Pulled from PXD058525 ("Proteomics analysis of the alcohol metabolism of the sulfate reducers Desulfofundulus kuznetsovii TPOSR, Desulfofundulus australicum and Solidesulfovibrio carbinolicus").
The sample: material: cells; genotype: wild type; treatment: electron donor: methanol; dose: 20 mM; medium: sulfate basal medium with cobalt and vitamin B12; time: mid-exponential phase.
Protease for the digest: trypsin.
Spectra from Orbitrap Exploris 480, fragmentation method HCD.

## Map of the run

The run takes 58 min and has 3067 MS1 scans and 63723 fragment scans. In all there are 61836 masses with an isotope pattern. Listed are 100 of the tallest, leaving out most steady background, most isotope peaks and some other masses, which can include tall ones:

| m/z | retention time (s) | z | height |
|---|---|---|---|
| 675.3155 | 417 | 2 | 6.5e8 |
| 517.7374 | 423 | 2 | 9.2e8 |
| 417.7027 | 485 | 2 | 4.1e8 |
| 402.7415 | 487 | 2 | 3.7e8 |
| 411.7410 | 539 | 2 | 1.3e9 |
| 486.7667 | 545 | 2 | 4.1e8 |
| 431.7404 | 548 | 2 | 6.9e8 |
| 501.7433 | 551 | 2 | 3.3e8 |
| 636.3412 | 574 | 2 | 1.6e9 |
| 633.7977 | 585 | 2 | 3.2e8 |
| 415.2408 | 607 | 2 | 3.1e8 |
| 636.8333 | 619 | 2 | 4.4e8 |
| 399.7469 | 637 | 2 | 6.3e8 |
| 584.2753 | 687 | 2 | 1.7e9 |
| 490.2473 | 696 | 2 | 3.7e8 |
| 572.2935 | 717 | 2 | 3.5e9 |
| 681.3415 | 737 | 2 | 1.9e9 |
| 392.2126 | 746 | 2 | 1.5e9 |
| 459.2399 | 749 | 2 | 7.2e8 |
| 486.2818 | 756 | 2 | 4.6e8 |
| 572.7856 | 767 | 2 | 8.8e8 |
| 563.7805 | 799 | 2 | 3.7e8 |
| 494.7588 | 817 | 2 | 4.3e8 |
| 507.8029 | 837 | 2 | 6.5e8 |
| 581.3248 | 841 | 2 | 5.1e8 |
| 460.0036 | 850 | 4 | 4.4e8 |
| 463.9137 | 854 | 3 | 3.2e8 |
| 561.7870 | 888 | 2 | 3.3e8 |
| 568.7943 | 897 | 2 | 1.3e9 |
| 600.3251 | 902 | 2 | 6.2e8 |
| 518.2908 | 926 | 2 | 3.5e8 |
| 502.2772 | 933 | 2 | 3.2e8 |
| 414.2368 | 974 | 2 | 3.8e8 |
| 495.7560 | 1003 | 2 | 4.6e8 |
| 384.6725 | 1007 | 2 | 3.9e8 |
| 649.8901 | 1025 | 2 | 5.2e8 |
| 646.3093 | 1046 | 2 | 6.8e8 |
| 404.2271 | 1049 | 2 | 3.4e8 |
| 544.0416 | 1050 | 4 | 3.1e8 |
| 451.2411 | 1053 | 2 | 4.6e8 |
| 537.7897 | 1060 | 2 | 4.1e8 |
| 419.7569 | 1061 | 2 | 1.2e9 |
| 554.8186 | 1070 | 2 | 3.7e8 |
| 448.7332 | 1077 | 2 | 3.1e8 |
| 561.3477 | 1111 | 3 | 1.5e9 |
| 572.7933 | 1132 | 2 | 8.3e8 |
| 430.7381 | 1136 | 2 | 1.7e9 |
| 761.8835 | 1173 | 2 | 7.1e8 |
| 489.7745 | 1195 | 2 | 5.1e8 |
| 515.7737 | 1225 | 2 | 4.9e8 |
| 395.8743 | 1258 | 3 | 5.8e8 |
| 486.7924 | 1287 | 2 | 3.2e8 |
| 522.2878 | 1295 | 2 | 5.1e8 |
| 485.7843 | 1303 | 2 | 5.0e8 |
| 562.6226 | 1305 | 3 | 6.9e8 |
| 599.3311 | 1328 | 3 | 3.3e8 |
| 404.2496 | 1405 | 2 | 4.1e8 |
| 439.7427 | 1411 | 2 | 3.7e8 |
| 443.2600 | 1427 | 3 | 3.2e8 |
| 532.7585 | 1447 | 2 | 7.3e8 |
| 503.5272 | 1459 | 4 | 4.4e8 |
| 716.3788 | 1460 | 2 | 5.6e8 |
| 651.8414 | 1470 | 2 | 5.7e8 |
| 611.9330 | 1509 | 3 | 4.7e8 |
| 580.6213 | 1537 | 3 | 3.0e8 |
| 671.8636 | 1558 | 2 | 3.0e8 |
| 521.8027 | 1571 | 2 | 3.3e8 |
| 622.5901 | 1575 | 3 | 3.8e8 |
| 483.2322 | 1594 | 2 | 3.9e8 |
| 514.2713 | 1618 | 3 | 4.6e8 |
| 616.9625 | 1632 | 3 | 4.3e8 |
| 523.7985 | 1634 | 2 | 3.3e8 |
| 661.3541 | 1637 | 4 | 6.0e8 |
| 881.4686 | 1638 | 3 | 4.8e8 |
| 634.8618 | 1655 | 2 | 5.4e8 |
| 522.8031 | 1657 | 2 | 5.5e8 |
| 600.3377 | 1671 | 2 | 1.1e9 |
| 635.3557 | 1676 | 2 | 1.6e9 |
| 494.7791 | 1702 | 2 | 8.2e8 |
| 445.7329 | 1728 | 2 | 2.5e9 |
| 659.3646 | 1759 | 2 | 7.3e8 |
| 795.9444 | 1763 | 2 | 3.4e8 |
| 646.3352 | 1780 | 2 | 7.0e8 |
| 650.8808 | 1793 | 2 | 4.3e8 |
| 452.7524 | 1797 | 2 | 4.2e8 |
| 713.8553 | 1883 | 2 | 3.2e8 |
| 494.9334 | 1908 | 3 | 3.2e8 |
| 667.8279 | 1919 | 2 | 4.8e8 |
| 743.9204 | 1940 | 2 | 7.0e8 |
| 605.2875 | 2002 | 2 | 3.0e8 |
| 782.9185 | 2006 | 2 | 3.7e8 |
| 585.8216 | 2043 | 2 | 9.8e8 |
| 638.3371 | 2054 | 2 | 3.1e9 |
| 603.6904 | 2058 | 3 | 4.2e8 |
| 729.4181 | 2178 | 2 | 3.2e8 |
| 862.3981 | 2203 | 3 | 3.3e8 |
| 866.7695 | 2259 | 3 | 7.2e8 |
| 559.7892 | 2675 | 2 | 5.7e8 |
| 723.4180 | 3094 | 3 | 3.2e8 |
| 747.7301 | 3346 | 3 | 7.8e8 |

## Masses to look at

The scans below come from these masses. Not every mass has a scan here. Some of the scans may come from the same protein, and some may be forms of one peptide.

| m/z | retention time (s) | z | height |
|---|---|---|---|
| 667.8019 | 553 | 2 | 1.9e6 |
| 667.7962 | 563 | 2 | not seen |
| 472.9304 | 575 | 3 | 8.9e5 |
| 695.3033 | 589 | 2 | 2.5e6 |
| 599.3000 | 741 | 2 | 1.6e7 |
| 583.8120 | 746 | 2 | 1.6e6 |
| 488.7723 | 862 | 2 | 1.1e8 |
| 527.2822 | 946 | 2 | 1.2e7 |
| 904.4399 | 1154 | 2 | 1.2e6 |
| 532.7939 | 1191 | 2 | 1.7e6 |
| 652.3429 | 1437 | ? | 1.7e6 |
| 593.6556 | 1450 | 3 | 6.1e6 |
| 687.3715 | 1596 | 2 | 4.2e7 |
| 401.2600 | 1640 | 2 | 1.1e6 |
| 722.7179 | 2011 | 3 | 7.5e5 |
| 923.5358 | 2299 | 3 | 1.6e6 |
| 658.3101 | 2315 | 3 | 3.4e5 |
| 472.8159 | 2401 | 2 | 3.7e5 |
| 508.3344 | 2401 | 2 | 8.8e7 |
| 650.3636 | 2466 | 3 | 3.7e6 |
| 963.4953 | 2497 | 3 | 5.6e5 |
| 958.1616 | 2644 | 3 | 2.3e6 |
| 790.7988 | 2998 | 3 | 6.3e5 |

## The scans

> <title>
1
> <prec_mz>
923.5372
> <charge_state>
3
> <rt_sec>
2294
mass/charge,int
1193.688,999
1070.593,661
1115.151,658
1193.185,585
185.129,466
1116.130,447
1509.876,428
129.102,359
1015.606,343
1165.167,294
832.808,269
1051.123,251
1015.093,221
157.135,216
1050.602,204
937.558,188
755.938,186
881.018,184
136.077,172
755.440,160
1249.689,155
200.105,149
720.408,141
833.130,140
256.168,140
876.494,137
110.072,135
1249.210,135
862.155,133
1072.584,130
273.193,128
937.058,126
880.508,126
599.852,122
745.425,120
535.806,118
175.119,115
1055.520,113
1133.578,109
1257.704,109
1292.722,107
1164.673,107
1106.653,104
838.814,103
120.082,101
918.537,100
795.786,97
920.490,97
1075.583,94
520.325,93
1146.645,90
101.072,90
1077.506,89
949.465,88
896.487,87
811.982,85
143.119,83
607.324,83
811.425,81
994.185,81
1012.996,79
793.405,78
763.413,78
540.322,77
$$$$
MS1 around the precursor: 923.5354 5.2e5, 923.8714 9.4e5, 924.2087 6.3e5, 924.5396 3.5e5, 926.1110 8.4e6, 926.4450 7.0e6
Best candidate: LAAQGVEAGVLHLPTIKPLDAEAVLSR (confidence 0.99)
Peak labels: y23++ iso1 1193.688; y10+ 1070.593; y21++ 1115.151; y23++ 1193.185; b2+ 185.129; y14+ 1509.876; y19++ 1015.093; a2+ 157.135; y20++ 1050.602; y17++ iso1 937.558; y14++ iso1 755.938; y14++ 755.440; int. AQ 200.105; b15-H2O++ 720.408; b3+ 256.168; immonium H 110.072; y25+++ 862.155; y17++ 937.058; y16++ 880.508; y11++ 599.852; y7+ 745.425; y10++ 535.806; y1+ 175.119; y25++ 1292.722; y22++ 1164.673; b12+ 1146.645; immonium Q 101.072; b10+ 896.487; y15++ 811.982; b6+ 540.322

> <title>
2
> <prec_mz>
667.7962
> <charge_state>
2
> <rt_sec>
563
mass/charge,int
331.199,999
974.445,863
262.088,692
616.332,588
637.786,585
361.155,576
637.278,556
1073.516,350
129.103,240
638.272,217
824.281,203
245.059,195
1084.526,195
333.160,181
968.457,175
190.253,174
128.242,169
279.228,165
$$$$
Best candidate: M[+15.9949]NVDENPSTPSK (confidence 0.90)
Peak labels: y3+ 331.199; y9+ 974.445; b2+ 262.088; y6+ 616.332; b3+ 361.155; y10+ 1073.516; y1-H2O+ 129.103; b2-NH3+ 245.059; a3+ 333.160

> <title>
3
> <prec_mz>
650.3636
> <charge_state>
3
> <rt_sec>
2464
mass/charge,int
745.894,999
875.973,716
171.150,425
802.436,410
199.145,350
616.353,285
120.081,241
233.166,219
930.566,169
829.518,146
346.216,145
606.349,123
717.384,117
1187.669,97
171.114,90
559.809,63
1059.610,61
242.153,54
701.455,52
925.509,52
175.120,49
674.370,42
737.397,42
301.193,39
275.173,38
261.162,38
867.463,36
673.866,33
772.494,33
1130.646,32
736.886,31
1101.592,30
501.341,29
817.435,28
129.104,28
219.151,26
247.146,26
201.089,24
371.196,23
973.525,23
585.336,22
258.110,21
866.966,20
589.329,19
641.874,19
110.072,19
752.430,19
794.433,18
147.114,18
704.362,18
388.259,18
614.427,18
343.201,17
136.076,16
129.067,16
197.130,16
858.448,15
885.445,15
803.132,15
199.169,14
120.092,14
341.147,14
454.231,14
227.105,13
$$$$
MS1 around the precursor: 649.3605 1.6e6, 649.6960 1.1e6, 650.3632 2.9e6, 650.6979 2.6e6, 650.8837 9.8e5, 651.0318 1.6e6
Best candidate: VVFIGSDLGAGVLDQFRR (confidence 0.99)
Peak labels: y14++ 745.894; y16++ 875.973; a2+ 171.150; y15++ 802.436; b2+ 199.145; y11++ 616.353; immonium F 120.081; int. FI-CO 233.166; b3+ 346.216; y4+ 606.349; y13++ 717.384; y10++ 559.809; y17++ 925.509; y1+ 175.120; y12++ iso1 674.370; int. FI 261.162; y16-NH3++ 867.463; y12++ 673.866; y14-H2O++ 736.886; y10-NH3+ 1101.592; y6-NH3+ 817.435; int. VF-CO 219.151; int. VF 247.146; y8-NH3+ 973.525; y16-H2O++ 866.966; y4-NH3+ 589.329; int. GA 129.067
Further peaks fit a co-eluting peptide: IGAETGASILLGAK, charge 2, m/z 650.88; its peaks: y1+ 147.114; b2+ 171.114; b3+ 242.153; y3+ 275.173; b4+ 371.196; y4+ 388.259; y5+ 501.341; y6+ 614.427; y7+ 701.455; y8+ 772.494; y9+ 829.518; y10+ 930.566; y11+ 1059.610; y12+ 1130.646; y13+ 1187.669

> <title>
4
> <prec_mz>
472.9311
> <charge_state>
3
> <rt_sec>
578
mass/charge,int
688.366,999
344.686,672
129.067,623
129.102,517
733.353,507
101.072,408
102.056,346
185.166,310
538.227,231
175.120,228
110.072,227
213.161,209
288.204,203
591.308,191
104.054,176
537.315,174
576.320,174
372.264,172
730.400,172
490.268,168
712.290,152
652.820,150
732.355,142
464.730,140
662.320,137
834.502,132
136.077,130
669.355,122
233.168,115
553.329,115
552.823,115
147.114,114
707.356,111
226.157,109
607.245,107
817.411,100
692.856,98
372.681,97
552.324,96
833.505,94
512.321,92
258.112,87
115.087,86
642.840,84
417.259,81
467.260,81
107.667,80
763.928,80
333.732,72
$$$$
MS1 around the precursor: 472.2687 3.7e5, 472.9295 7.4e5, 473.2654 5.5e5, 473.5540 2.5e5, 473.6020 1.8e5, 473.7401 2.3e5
Best candidate: unassigned

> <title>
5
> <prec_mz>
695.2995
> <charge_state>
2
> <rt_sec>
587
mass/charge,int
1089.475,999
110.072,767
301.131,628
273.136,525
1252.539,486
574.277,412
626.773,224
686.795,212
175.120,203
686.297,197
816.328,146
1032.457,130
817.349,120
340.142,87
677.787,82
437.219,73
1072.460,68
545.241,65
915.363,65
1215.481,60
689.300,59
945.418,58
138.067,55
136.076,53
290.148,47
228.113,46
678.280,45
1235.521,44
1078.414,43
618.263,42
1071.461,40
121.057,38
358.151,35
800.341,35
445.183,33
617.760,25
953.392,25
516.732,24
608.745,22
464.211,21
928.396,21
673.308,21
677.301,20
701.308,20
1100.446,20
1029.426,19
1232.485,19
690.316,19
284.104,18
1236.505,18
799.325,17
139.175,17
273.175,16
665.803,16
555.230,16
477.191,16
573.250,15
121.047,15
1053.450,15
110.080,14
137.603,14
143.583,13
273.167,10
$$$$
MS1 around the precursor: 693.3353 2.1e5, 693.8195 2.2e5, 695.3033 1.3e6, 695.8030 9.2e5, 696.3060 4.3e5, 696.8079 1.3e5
Best candidate: HYGSQQDHFDR (confidence 0.90)
Peak labels: y9+ 1089.475; immonium H 110.072; b2+ 301.131; a2+ 273.136; y10+ 1252.539; y4+ 574.277; y10++ 626.773; precursor-NH3++ 686.795; y1+ 175.120; precursor-H2O++ 686.297; b7+ 816.328; y8+ 1032.457; y6+ 817.349; b3-H2O+ 340.142; y3+ 437.219; y9-NH3+ 1072.460; y9++ 545.241; b10+ 1215.481; y5+ 689.300; y7+ 945.418; immonium Y 136.076; y2+ 290.148; y10-NH3+ 1235.521; y10-NH3++ 618.263; y9-H2O+ 1071.461; b3+ 358.151; y6-NH3+ 800.341; b4+ 445.183; y10-H2O++ 617.760; b8+ 953.392; y8++ 516.732; y7-H2O++ 464.211; y7-NH3+ 928.396; a6+ 673.308; b6+ 701.308; b9+ 1100.446; b5-H2O+ 555.230; b8++ 477.191; b5+ 573.250

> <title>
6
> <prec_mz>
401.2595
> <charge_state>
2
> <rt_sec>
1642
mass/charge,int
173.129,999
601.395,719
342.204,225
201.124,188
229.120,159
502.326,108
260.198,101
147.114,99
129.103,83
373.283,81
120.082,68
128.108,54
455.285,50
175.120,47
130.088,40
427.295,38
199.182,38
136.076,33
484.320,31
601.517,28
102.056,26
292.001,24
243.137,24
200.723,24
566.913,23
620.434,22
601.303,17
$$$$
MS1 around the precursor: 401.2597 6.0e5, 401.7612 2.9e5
Best candidate: SIVELIK (confidence 0.98)
Peak labels: a2+ 173.129; y5+ 601.395; int. IVE 342.204; b2+ 201.124; int. VE 229.120; y4+ 502.326; y2+ 260.198; y1+ 147.114; y1-H2O+ 129.103; y3+ 373.283; int. IVEL 455.285; y1-NH3+ 130.088; y4-H2O+ 484.320; immonium E 102.056; int. EL 243.137

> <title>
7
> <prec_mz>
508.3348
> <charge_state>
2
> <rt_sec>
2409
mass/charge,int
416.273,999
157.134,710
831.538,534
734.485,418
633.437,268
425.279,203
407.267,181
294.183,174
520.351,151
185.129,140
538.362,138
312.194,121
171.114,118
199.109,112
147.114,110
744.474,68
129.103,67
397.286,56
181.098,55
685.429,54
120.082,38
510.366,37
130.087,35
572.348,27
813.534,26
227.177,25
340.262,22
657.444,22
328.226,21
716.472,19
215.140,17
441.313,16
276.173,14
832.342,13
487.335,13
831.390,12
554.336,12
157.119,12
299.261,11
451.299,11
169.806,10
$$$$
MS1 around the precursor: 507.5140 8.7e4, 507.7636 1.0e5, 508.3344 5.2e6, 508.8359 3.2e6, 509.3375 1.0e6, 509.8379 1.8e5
Best candidate: AIPTLILFK (confidence 0.99)
Peak labels: y7++ 416.273; a2+ 157.134; y7+ 831.538; y6+ 734.485; y5+ 633.437; int. IPTL 425.279; y3+ 407.267; y2+ 294.183; y4+ 520.351; b2+ 185.129; int. PTLIL 538.362; int. IPT 312.194; int. PT-CO 171.114; int. PT 199.109; y1+ 147.114; y1-H2O+ 129.103; int. PT-H2O 181.098; int. PTLILF 685.429; immonium F 120.082; y1-NH3+ 130.087; y7-H2O+ 813.534; int. LI 227.177; int. LIL 340.262; int. TLI 328.226; y6-H2O+ 716.472; int. TL 215.140; int. TLIL 441.313; y2-H2O+ 276.173

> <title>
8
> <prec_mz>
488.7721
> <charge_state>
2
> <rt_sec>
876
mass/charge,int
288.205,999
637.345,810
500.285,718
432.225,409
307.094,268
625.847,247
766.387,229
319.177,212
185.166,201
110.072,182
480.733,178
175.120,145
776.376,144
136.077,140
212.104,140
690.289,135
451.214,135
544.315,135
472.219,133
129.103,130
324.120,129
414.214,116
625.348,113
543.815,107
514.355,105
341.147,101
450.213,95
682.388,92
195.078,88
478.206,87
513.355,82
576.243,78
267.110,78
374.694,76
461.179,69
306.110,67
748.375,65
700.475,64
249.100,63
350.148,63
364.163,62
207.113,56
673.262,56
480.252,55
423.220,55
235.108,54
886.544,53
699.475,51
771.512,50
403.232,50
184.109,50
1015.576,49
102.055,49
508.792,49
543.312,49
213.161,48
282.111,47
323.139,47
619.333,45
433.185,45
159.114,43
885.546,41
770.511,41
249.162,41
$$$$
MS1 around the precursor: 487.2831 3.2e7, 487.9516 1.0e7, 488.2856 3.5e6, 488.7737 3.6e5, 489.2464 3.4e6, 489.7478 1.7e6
Best candidate: no confident match

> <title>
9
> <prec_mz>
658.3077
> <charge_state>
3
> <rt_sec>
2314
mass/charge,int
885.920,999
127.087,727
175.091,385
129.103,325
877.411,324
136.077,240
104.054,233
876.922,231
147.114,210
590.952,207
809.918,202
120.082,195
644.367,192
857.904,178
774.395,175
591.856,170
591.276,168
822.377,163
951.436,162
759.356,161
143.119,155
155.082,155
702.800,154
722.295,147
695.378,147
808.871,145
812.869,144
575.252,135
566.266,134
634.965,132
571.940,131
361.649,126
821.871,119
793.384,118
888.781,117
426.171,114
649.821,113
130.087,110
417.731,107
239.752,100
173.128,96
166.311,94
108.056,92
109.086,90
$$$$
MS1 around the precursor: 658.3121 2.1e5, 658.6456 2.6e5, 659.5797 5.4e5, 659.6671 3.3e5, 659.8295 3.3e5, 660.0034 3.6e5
Best candidate: AMGPVIDELANEYTGQVK, carrying a calcium ion in place of two protons (+37.947 Da) at an undetermined site (confidence 0.40)
Peak labels: y16++ 885.920; int. GP-CO 127.087; a2+ 175.091; y1-H2O+ 129.103; y16-NH3++ 877.411; immonium Y 136.077; immonium M 104.054; y16-H2O++ 876.922; y1+ 147.114; y16+++ 590.952; y17++ 951.436; y13++ 759.356; int. GP 155.082; y12++ 702.800; b7+ 722.295; y6+ 695.378; y14++ 808.871; y15+++ 571.940; y1-NH3+ 130.087

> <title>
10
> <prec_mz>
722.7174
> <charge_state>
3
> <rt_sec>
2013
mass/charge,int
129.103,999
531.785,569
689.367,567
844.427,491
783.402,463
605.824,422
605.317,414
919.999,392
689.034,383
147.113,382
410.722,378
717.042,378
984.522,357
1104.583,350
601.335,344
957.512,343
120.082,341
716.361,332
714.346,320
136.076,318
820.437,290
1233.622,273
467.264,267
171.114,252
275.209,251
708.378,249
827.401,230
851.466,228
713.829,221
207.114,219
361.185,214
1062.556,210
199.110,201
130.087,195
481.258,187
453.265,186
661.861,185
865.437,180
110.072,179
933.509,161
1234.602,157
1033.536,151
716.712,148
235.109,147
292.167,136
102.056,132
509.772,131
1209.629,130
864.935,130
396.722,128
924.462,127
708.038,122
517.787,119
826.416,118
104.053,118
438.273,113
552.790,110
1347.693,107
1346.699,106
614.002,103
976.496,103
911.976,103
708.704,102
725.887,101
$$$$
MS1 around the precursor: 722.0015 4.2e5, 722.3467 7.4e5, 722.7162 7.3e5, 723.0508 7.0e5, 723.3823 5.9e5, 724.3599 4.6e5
Best candidate: NGGVRFNLFGFTDTLRHSK (confidence 0.30)
Peak labels: y1-H2O+ 129.103; b10++ 531.785; b11++ iso1 605.824; b11++ 605.317; y15++ 919.999; y1+ 147.113; precursor-NH3+++ 717.042; y9+ 1104.583; y8+ 957.512; immonium F 120.082; b15++ 820.437; b10+ 1062.556; y1-NH3+ 130.087; immonium H 110.072; precursor-H2O+++ 716.712; b11+ 1209.629; y9++ 552.790

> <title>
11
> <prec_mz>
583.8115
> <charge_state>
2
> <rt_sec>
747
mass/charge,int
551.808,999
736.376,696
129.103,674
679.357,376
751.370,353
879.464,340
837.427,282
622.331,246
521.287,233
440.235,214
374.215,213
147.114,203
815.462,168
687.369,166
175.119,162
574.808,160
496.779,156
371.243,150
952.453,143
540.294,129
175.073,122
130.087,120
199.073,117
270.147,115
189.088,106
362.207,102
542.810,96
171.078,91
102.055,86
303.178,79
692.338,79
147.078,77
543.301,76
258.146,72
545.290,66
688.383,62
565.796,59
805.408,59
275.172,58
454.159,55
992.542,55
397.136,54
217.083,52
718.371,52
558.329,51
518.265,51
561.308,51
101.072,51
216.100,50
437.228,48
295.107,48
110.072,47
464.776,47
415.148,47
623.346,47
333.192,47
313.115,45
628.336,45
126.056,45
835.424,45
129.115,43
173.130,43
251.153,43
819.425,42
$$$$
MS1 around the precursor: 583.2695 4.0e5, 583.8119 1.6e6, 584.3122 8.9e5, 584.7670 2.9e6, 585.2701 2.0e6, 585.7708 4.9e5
Best candidate: SSIKEM[+15.9949]LSQK (confidence 0.99)
Peak labels: precursor-CH4SO++ 551.808; y1-H2O+ 129.103; y6+ 751.370; y7+ 879.464; y5+ 622.331; y7++ 440.235; y1+ 147.114; y7-CH4SO+ 815.462; y6-CH4SO+ 687.369; precursor-H2O++ 574.808; y8++ 496.779; y9++ 540.294; b2+ 175.073; y1-NH3+ 130.087; b3-H2O+ 270.147; y3+ 362.207; immonium E 102.055; b6+ 692.338; a2+ 147.078; y2-NH3+ 258.146; b5+ 545.290; b7+ 805.408; y2+ 275.172; y8+ 992.542; y5-CH4SO+ 558.329; int. IKEM[+15.9949] 518.265; immonium Q 101.072; y8-CH4SO++ 464.776; b6-CH4SO+ 628.336
Further peaks fit a co-eluting peptide: ESNTGGTFAQR, charge 2, m/z 584.27; its peaks: y1+ 175.119; b2+ 217.083; y2+ 303.178; y3+ 374.215; y4+ 521.287; y6+ 679.357; y7+ 736.376; y8+ 837.427

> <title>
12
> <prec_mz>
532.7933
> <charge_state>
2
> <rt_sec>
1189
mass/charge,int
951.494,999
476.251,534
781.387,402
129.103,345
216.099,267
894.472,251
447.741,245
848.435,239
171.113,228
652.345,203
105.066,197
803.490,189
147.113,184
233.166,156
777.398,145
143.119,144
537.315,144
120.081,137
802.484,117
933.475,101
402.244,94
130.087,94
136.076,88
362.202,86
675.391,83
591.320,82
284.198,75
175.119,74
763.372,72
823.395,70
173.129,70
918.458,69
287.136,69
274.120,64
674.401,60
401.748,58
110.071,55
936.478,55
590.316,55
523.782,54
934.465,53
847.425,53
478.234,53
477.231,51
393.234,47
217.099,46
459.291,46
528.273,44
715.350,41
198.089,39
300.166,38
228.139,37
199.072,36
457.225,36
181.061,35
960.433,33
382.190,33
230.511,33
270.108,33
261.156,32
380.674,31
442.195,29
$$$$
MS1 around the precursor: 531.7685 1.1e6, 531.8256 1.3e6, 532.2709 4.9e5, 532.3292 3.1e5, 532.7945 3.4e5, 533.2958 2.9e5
Best candidate: IGLEDRFSK (confidence 0.99)
Peak labels: y8+ 951.494; y8++ 476.251; y6+ 781.387; y1-H2O+ 129.103; y7+ 894.472; y7++ 447.741; b2+ 171.113; y5+ 652.345; y1+ 147.113; a2+ 143.119; y4+ 537.315; immonium F 120.081; y8-H2O+ 933.475; y1-NH3+ 130.087; b3+ 284.198; y6-H2O+ 763.372; y8-NH3+ 934.465; b5+ 528.273; y6-H2O++ 382.190

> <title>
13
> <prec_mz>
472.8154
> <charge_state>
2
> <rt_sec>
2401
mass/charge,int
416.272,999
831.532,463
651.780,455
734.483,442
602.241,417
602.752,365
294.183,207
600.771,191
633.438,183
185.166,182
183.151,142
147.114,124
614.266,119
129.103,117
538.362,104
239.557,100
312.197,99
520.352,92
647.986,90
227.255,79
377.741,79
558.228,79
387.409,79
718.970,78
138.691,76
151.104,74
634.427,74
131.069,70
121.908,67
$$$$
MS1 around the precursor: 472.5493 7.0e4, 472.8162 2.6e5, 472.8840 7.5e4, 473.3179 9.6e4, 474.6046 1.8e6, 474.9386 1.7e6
Best candidate: IPTLILFK (confidence 0.50); or IPTLIIFK (confidence 0.50)
These differ only by I and L, which have the same mass.
Peak labels for the leading candidate: y7++ 416.272; y7+ 831.532; y6+ 734.483; y2+ 294.183; y5+ 633.438; a2+ 183.151; y1+ 147.114; y1-H2O+ 129.103; b5+ 538.362; b3+ 312.197; y4+ 520.352

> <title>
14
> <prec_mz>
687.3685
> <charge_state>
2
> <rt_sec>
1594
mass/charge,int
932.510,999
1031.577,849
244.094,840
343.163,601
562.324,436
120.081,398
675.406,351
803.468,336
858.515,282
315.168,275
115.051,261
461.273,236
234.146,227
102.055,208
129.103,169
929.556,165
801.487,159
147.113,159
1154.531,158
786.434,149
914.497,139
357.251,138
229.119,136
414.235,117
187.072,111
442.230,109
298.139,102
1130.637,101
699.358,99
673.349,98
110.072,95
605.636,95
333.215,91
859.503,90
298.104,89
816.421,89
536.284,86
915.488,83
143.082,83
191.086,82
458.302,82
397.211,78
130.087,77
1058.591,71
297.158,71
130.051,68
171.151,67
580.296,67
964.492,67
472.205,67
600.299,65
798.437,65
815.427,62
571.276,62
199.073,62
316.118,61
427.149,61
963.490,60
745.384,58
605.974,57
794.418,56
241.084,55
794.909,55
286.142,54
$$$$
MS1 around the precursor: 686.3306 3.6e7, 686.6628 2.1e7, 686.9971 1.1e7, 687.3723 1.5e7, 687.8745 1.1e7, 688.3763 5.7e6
Best candidate: GGEVVEQITGAVSK (confidence 0.99)
Peak labels: y9+ 932.510; y10+ 1031.577; b3+ 244.094; b4+ 343.163; y6+ 562.324; y7+ 675.406; y8+ 803.468; a4+ 315.168; b2+ 115.051; y5+ 461.273; y2+ 234.146; immonium E 102.055; y1-H2O+ 129.103; y1+ 147.113; y8-NH3+ 786.434; y9-H2O+ 914.497; int. EV 229.119; a5+ 414.235; b5+ 442.230; y11+ 1130.637; y3+ 333.215; y9-NH3+ 915.488; y1-NH3+ 130.087; b6+ 571.276; int. GEV 286.142
Further peaks fit a co-eluting peptide: EGEEAGPVFTPIK, charge 2, m/z 687.36; its peaks: b2+ 187.072; b3+ 316.118; y3+ 357.251; y4+ 458.302; y7+ 801.487; y8+ 858.515; y9+ 929.556; y10+ 1058.591

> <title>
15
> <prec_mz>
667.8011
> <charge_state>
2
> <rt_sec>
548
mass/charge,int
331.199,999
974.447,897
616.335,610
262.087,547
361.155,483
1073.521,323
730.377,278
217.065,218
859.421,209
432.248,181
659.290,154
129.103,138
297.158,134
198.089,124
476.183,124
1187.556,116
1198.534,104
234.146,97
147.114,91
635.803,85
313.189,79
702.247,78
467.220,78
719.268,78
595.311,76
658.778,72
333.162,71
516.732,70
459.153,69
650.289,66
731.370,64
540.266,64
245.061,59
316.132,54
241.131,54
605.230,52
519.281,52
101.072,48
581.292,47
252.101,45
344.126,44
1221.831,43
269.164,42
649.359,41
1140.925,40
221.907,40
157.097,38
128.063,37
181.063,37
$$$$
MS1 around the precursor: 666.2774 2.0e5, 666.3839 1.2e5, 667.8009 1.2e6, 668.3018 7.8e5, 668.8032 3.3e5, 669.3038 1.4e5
The same precursor as scan 2 and at about the same time. The peaks in common include scan 2's b2+, b3+, y3+, y6+, y9+ and y10+.
Best candidate: M[+15.9949]NVDENPSTPSK (confidence 0.99)
Peak labels: y3+ 331.199; y9+ 974.447; y6+ 616.335; b2+ 262.087; b3+ 361.155; y10+ 1073.521; y7+ 730.377; y8+ 859.421; y4+ 432.248; precursor-NH3++ 659.290; y1-H2O+ 129.103; b3-CH4SO+ 297.158; b2-CH4SO+ 198.089; b4+ 476.183; y11+ 1187.556; y2+ 234.146; y1+ 147.114; precursor-CH4SO++ 635.803; y3-H2O+ 313.189; b6-NH3+ 702.247; b6+ 719.268; a3+ 333.162; b4-NH3+ 459.153; b2-NH3+ 245.061; b5+ 605.230; y5+ 519.281; b3-NH3+ 344.126

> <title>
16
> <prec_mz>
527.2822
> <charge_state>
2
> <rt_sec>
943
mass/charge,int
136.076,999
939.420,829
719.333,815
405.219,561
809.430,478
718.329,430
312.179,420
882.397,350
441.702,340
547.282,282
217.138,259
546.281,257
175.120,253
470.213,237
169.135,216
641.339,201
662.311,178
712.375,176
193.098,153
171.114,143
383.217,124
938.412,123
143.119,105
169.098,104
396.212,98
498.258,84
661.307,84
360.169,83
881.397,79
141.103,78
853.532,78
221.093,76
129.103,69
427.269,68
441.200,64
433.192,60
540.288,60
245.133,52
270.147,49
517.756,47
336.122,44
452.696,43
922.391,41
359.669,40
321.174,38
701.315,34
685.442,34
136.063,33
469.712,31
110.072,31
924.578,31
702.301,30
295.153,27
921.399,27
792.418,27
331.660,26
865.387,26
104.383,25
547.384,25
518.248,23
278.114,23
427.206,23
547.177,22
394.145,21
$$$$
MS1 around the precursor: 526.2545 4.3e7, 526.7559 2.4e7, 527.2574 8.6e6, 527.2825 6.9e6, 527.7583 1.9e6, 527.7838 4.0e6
Best candidate: LMPATLDHR (confidence 0.99)
Peak labels: y7++ 405.219; y7+ 809.430; y2+ 312.179; a2+ 217.138; y1+ 175.120; y5+ 641.339; y6+ 712.375; y7-H2O++ 396.212; int. PATLD 498.258; y4+ 540.288; b2+ 245.133; int. PAT 270.147; y5++ 321.174; immonium H 110.072; y2-NH3+ 295.153; y3+ 427.206
Further peaks fit a co-eluting peptide: LGYGDYAHR, charge 2, m/z 526.26; its peaks: b2+ 171.114; y3+ 383.217; y4+ 546.281; y5+ 661.307; y6+ 718.329; y7+ 881.397; y8+ 938.412

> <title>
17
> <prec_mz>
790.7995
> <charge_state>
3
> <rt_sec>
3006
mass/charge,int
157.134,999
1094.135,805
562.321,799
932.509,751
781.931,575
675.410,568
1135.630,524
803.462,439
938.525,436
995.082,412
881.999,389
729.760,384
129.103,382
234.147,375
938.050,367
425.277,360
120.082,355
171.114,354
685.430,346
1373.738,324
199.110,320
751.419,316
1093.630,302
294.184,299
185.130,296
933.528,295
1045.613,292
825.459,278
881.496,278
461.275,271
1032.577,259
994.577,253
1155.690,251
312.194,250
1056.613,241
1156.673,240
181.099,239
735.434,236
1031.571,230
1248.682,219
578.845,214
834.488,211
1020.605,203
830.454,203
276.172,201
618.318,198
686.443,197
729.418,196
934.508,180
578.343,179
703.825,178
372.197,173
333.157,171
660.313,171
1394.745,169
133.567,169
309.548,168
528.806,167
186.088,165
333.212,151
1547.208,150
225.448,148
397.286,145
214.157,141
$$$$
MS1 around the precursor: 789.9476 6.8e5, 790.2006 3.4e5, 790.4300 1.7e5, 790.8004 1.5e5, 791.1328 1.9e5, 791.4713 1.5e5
Against scan 14, this peptide measures about 996.65 Da heavier. The peaks in common include scan 14's y2+, y3+, y5+, y6+, y7+, y8+, y9+ and y10+.
Best candidate: AIPTLILFKGGEVVEQITGAVSK (confidence 0.99)
Peak labels: a2+ 157.134; y6+ 562.321; y9+ 932.509; y7+ 675.410; y8+ 803.462; y19++ iso1 995.082; y17++ iso1 881.999; y1-H2O+ 129.103; y2+ 234.147; y18++ 938.050; int. IPTL 425.277; immonium F 120.082; int. PTLILF 685.430; y14+ 1373.738; y15++ 751.419; y21++ 1093.630; int. IPT-H2O 294.184; b2+ 185.130; y17++ 881.496; y5+ 461.275; y10+ iso1 1032.577; y19++ 994.577; int. IPT 312.194; y10+ 1031.571; y3+ 333.212

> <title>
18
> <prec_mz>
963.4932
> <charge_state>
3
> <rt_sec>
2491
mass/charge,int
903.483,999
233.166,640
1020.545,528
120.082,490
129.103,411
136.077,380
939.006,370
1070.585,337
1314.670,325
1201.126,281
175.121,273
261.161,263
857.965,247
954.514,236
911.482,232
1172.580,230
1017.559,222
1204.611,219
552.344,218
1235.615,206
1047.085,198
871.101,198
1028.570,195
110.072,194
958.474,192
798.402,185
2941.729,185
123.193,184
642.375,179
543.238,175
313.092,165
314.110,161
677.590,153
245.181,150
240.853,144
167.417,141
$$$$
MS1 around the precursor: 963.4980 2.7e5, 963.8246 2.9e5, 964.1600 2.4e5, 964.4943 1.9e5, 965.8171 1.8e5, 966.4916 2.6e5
Best candidate: FIGNGGGM[+15.9949]VYAPLGPTHWATEDLSILR (confidence 0.90)
Peak labels: y16++ 903.483; a2+ 233.166; y18++ 1020.545; immonium F 120.082; immonium Y 136.077; y17++ 939.006; y25++ 1314.670; y1+ 175.121; b2+ 261.161; y9+ 1017.559; immonium H 110.072; y14++ 798.402

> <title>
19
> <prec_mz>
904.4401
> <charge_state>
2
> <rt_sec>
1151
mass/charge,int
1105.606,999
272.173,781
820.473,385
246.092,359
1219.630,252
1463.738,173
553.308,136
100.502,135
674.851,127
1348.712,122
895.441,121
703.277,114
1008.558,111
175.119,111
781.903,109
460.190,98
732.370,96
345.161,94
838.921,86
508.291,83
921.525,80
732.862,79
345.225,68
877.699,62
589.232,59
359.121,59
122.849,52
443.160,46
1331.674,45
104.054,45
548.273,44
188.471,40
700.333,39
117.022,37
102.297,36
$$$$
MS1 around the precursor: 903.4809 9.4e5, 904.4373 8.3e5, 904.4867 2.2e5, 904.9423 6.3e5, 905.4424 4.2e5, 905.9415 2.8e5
Best candidate: MNVDENPSTPSKYGIR (confidence 0.99)
Peak labels: y10+ 1105.606; y7+ 820.473; b2+ 246.092; y13+ 1463.738; y10++ 553.308; y12++ 674.851; y12+ 1348.712; precursor-H2O++ 895.441; b6+ 703.277; y9+ 1008.558; y1+ 175.119; y14++ 781.903; b4+ 460.190; y13++ 732.370; b3+ 345.161; y15++ 838.921; y4+ 508.291; y8+ 921.525; y3+ 345.225; b5+ 589.232; int. DEN 359.121; b4-NH3+ 443.160; y12-NH3+ 1331.674; immonium M 104.054

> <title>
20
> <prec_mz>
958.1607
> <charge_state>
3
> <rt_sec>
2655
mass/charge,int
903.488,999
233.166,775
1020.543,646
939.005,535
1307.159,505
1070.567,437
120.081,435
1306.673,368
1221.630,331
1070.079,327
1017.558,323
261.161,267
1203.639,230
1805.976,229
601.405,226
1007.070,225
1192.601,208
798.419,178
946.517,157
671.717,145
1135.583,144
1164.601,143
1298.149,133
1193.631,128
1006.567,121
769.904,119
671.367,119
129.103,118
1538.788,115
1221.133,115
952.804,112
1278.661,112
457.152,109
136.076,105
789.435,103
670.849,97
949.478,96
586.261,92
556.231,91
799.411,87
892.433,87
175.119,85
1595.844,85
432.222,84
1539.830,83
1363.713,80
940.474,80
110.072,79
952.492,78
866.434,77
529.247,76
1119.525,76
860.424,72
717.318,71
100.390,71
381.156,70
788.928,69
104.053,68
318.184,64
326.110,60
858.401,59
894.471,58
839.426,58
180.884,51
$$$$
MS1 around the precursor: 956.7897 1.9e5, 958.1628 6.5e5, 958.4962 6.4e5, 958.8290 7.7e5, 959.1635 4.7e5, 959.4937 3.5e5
Against scan 18, this peptide measures about 16.00 Da lighter. Recurring here: that scan's b2+, y1+, y9+, y14++, y16++, y17++ and y18++. Moved by the same mass, divided by the ion's charge: that scan's y25++ to 1306.673.
Best candidate: FIGNGGGMVYAPLGPTHWATEDLSILR (confidence 0.99)
Peak labels: y16++ 903.488; a2+ 233.166; y18++ 1020.543; y17++ 939.005; immonium F 120.081; y25++ 1306.673; y19++ 1070.079; y9+ 1017.558; b2+ 261.161; y10+ 1203.639; y16+ 1805.976; y5+ 601.405; y22++ 1192.601; y14++ 798.419; y8+ 946.517; y20++ 1135.583; y25-NH3++ 1298.149; y13++ 769.904; y13+ 1538.788; y23++ 1221.133; immonium Y 136.076; y11++ 670.849; b7-NH3+ 586.261; y1+ 175.119; y14+ 1595.844; b4+ 432.222; immonium H 110.072; precursor-NH3+++ 952.492; b6-NH3+ 529.247; immonium M 104.053; b3+ 318.184; y16-H2O++ 894.471

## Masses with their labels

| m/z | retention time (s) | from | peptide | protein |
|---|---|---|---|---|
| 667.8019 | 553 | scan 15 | M[+15.9949]NVDENPSTPSK | trxA |
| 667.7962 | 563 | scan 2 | M[+15.9949]NVDENPSTPSK | trxA |
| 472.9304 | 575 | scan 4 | unassigned | - |
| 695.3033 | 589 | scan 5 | HYGSQQDHFDR | Transketolase (A0A4P6HQP4) |
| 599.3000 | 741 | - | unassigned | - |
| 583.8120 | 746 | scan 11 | SSIKEM[+15.9949]LSQK | trxA |
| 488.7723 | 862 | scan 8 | unassigned | - |
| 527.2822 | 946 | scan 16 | LMPATLDHR | Transketolase (A0A4P6HQP4) |
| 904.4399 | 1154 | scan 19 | MNVDENPSTPSKYGIR | trxA |
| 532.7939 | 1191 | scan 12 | IGLEDRFSK | Transketolase (A0A4P6HQP4) |
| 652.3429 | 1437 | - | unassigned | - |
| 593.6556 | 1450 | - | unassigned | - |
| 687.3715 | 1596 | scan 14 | GGEVVEQITGAVSK | trxA |
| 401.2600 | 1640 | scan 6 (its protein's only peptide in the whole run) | SIVELIK | Coenzyme F420 hydrogenase/dehydrogenase, beta subunit C terminus (A0A1M5BUJ9) (rests on one peptide) |
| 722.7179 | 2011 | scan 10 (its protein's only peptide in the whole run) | NGGVRFNLFGFTDTLRHSK (only a guess) | Uncharacterized protein (A0A1M4YAK0), if the peptide is right (rests on one peptide) |
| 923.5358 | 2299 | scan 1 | LAAQGVEAGVLHLPTIKPLDAEAVLSR | Transketolase (A0A4P6HQP4) |
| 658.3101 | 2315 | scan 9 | AMGPVIDELANEYTGQVK with a calcium ion in place of two protons (+37.947 Da); the site is not settled (only a guess) | trxA, if the peptide is right |
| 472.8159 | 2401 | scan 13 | IPTLILFK (I or L uncertain) | trxA |
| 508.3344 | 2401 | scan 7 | AIPTLILFK | trxA |
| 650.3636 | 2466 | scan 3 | VVFIGSDLGAGVLDQFRR | Transketolase (A0A4P6HQP4) |
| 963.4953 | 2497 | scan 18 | FIGNGGGM[+15.9949]VYAPLGPTHWATEDLSILR | Transketolase (A0A4P6HQP4) |
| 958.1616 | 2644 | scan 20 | FIGNGGGMVYAPLGPTHWATEDLSILR | Transketolase (A0A4P6HQP4) |
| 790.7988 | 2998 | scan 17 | AIPTLILFKGGEVVEQITGAVSK | trxA |

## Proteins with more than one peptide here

- Scans 1, 3, 5, 12, 16, 18 and 20: 6 peptides of Transketolase (C3Y92_20410, A0A4P6HQP4, Solidesulfovibrio carbinolicus). These scans cover residues 19-36, 96-122, 141-149, 203-229 and 270-289 of its 312 residues.
- Scans 2, 7, 11, 13, 14, 15, 17 and 19: 7 peptides of Thioredoxin (trxA, A0A4P6HNJ5, Solidesulfovibrio carbinolicus). These scans cover residues 56-104 of its 106 residues. Scan 9 may belong here too.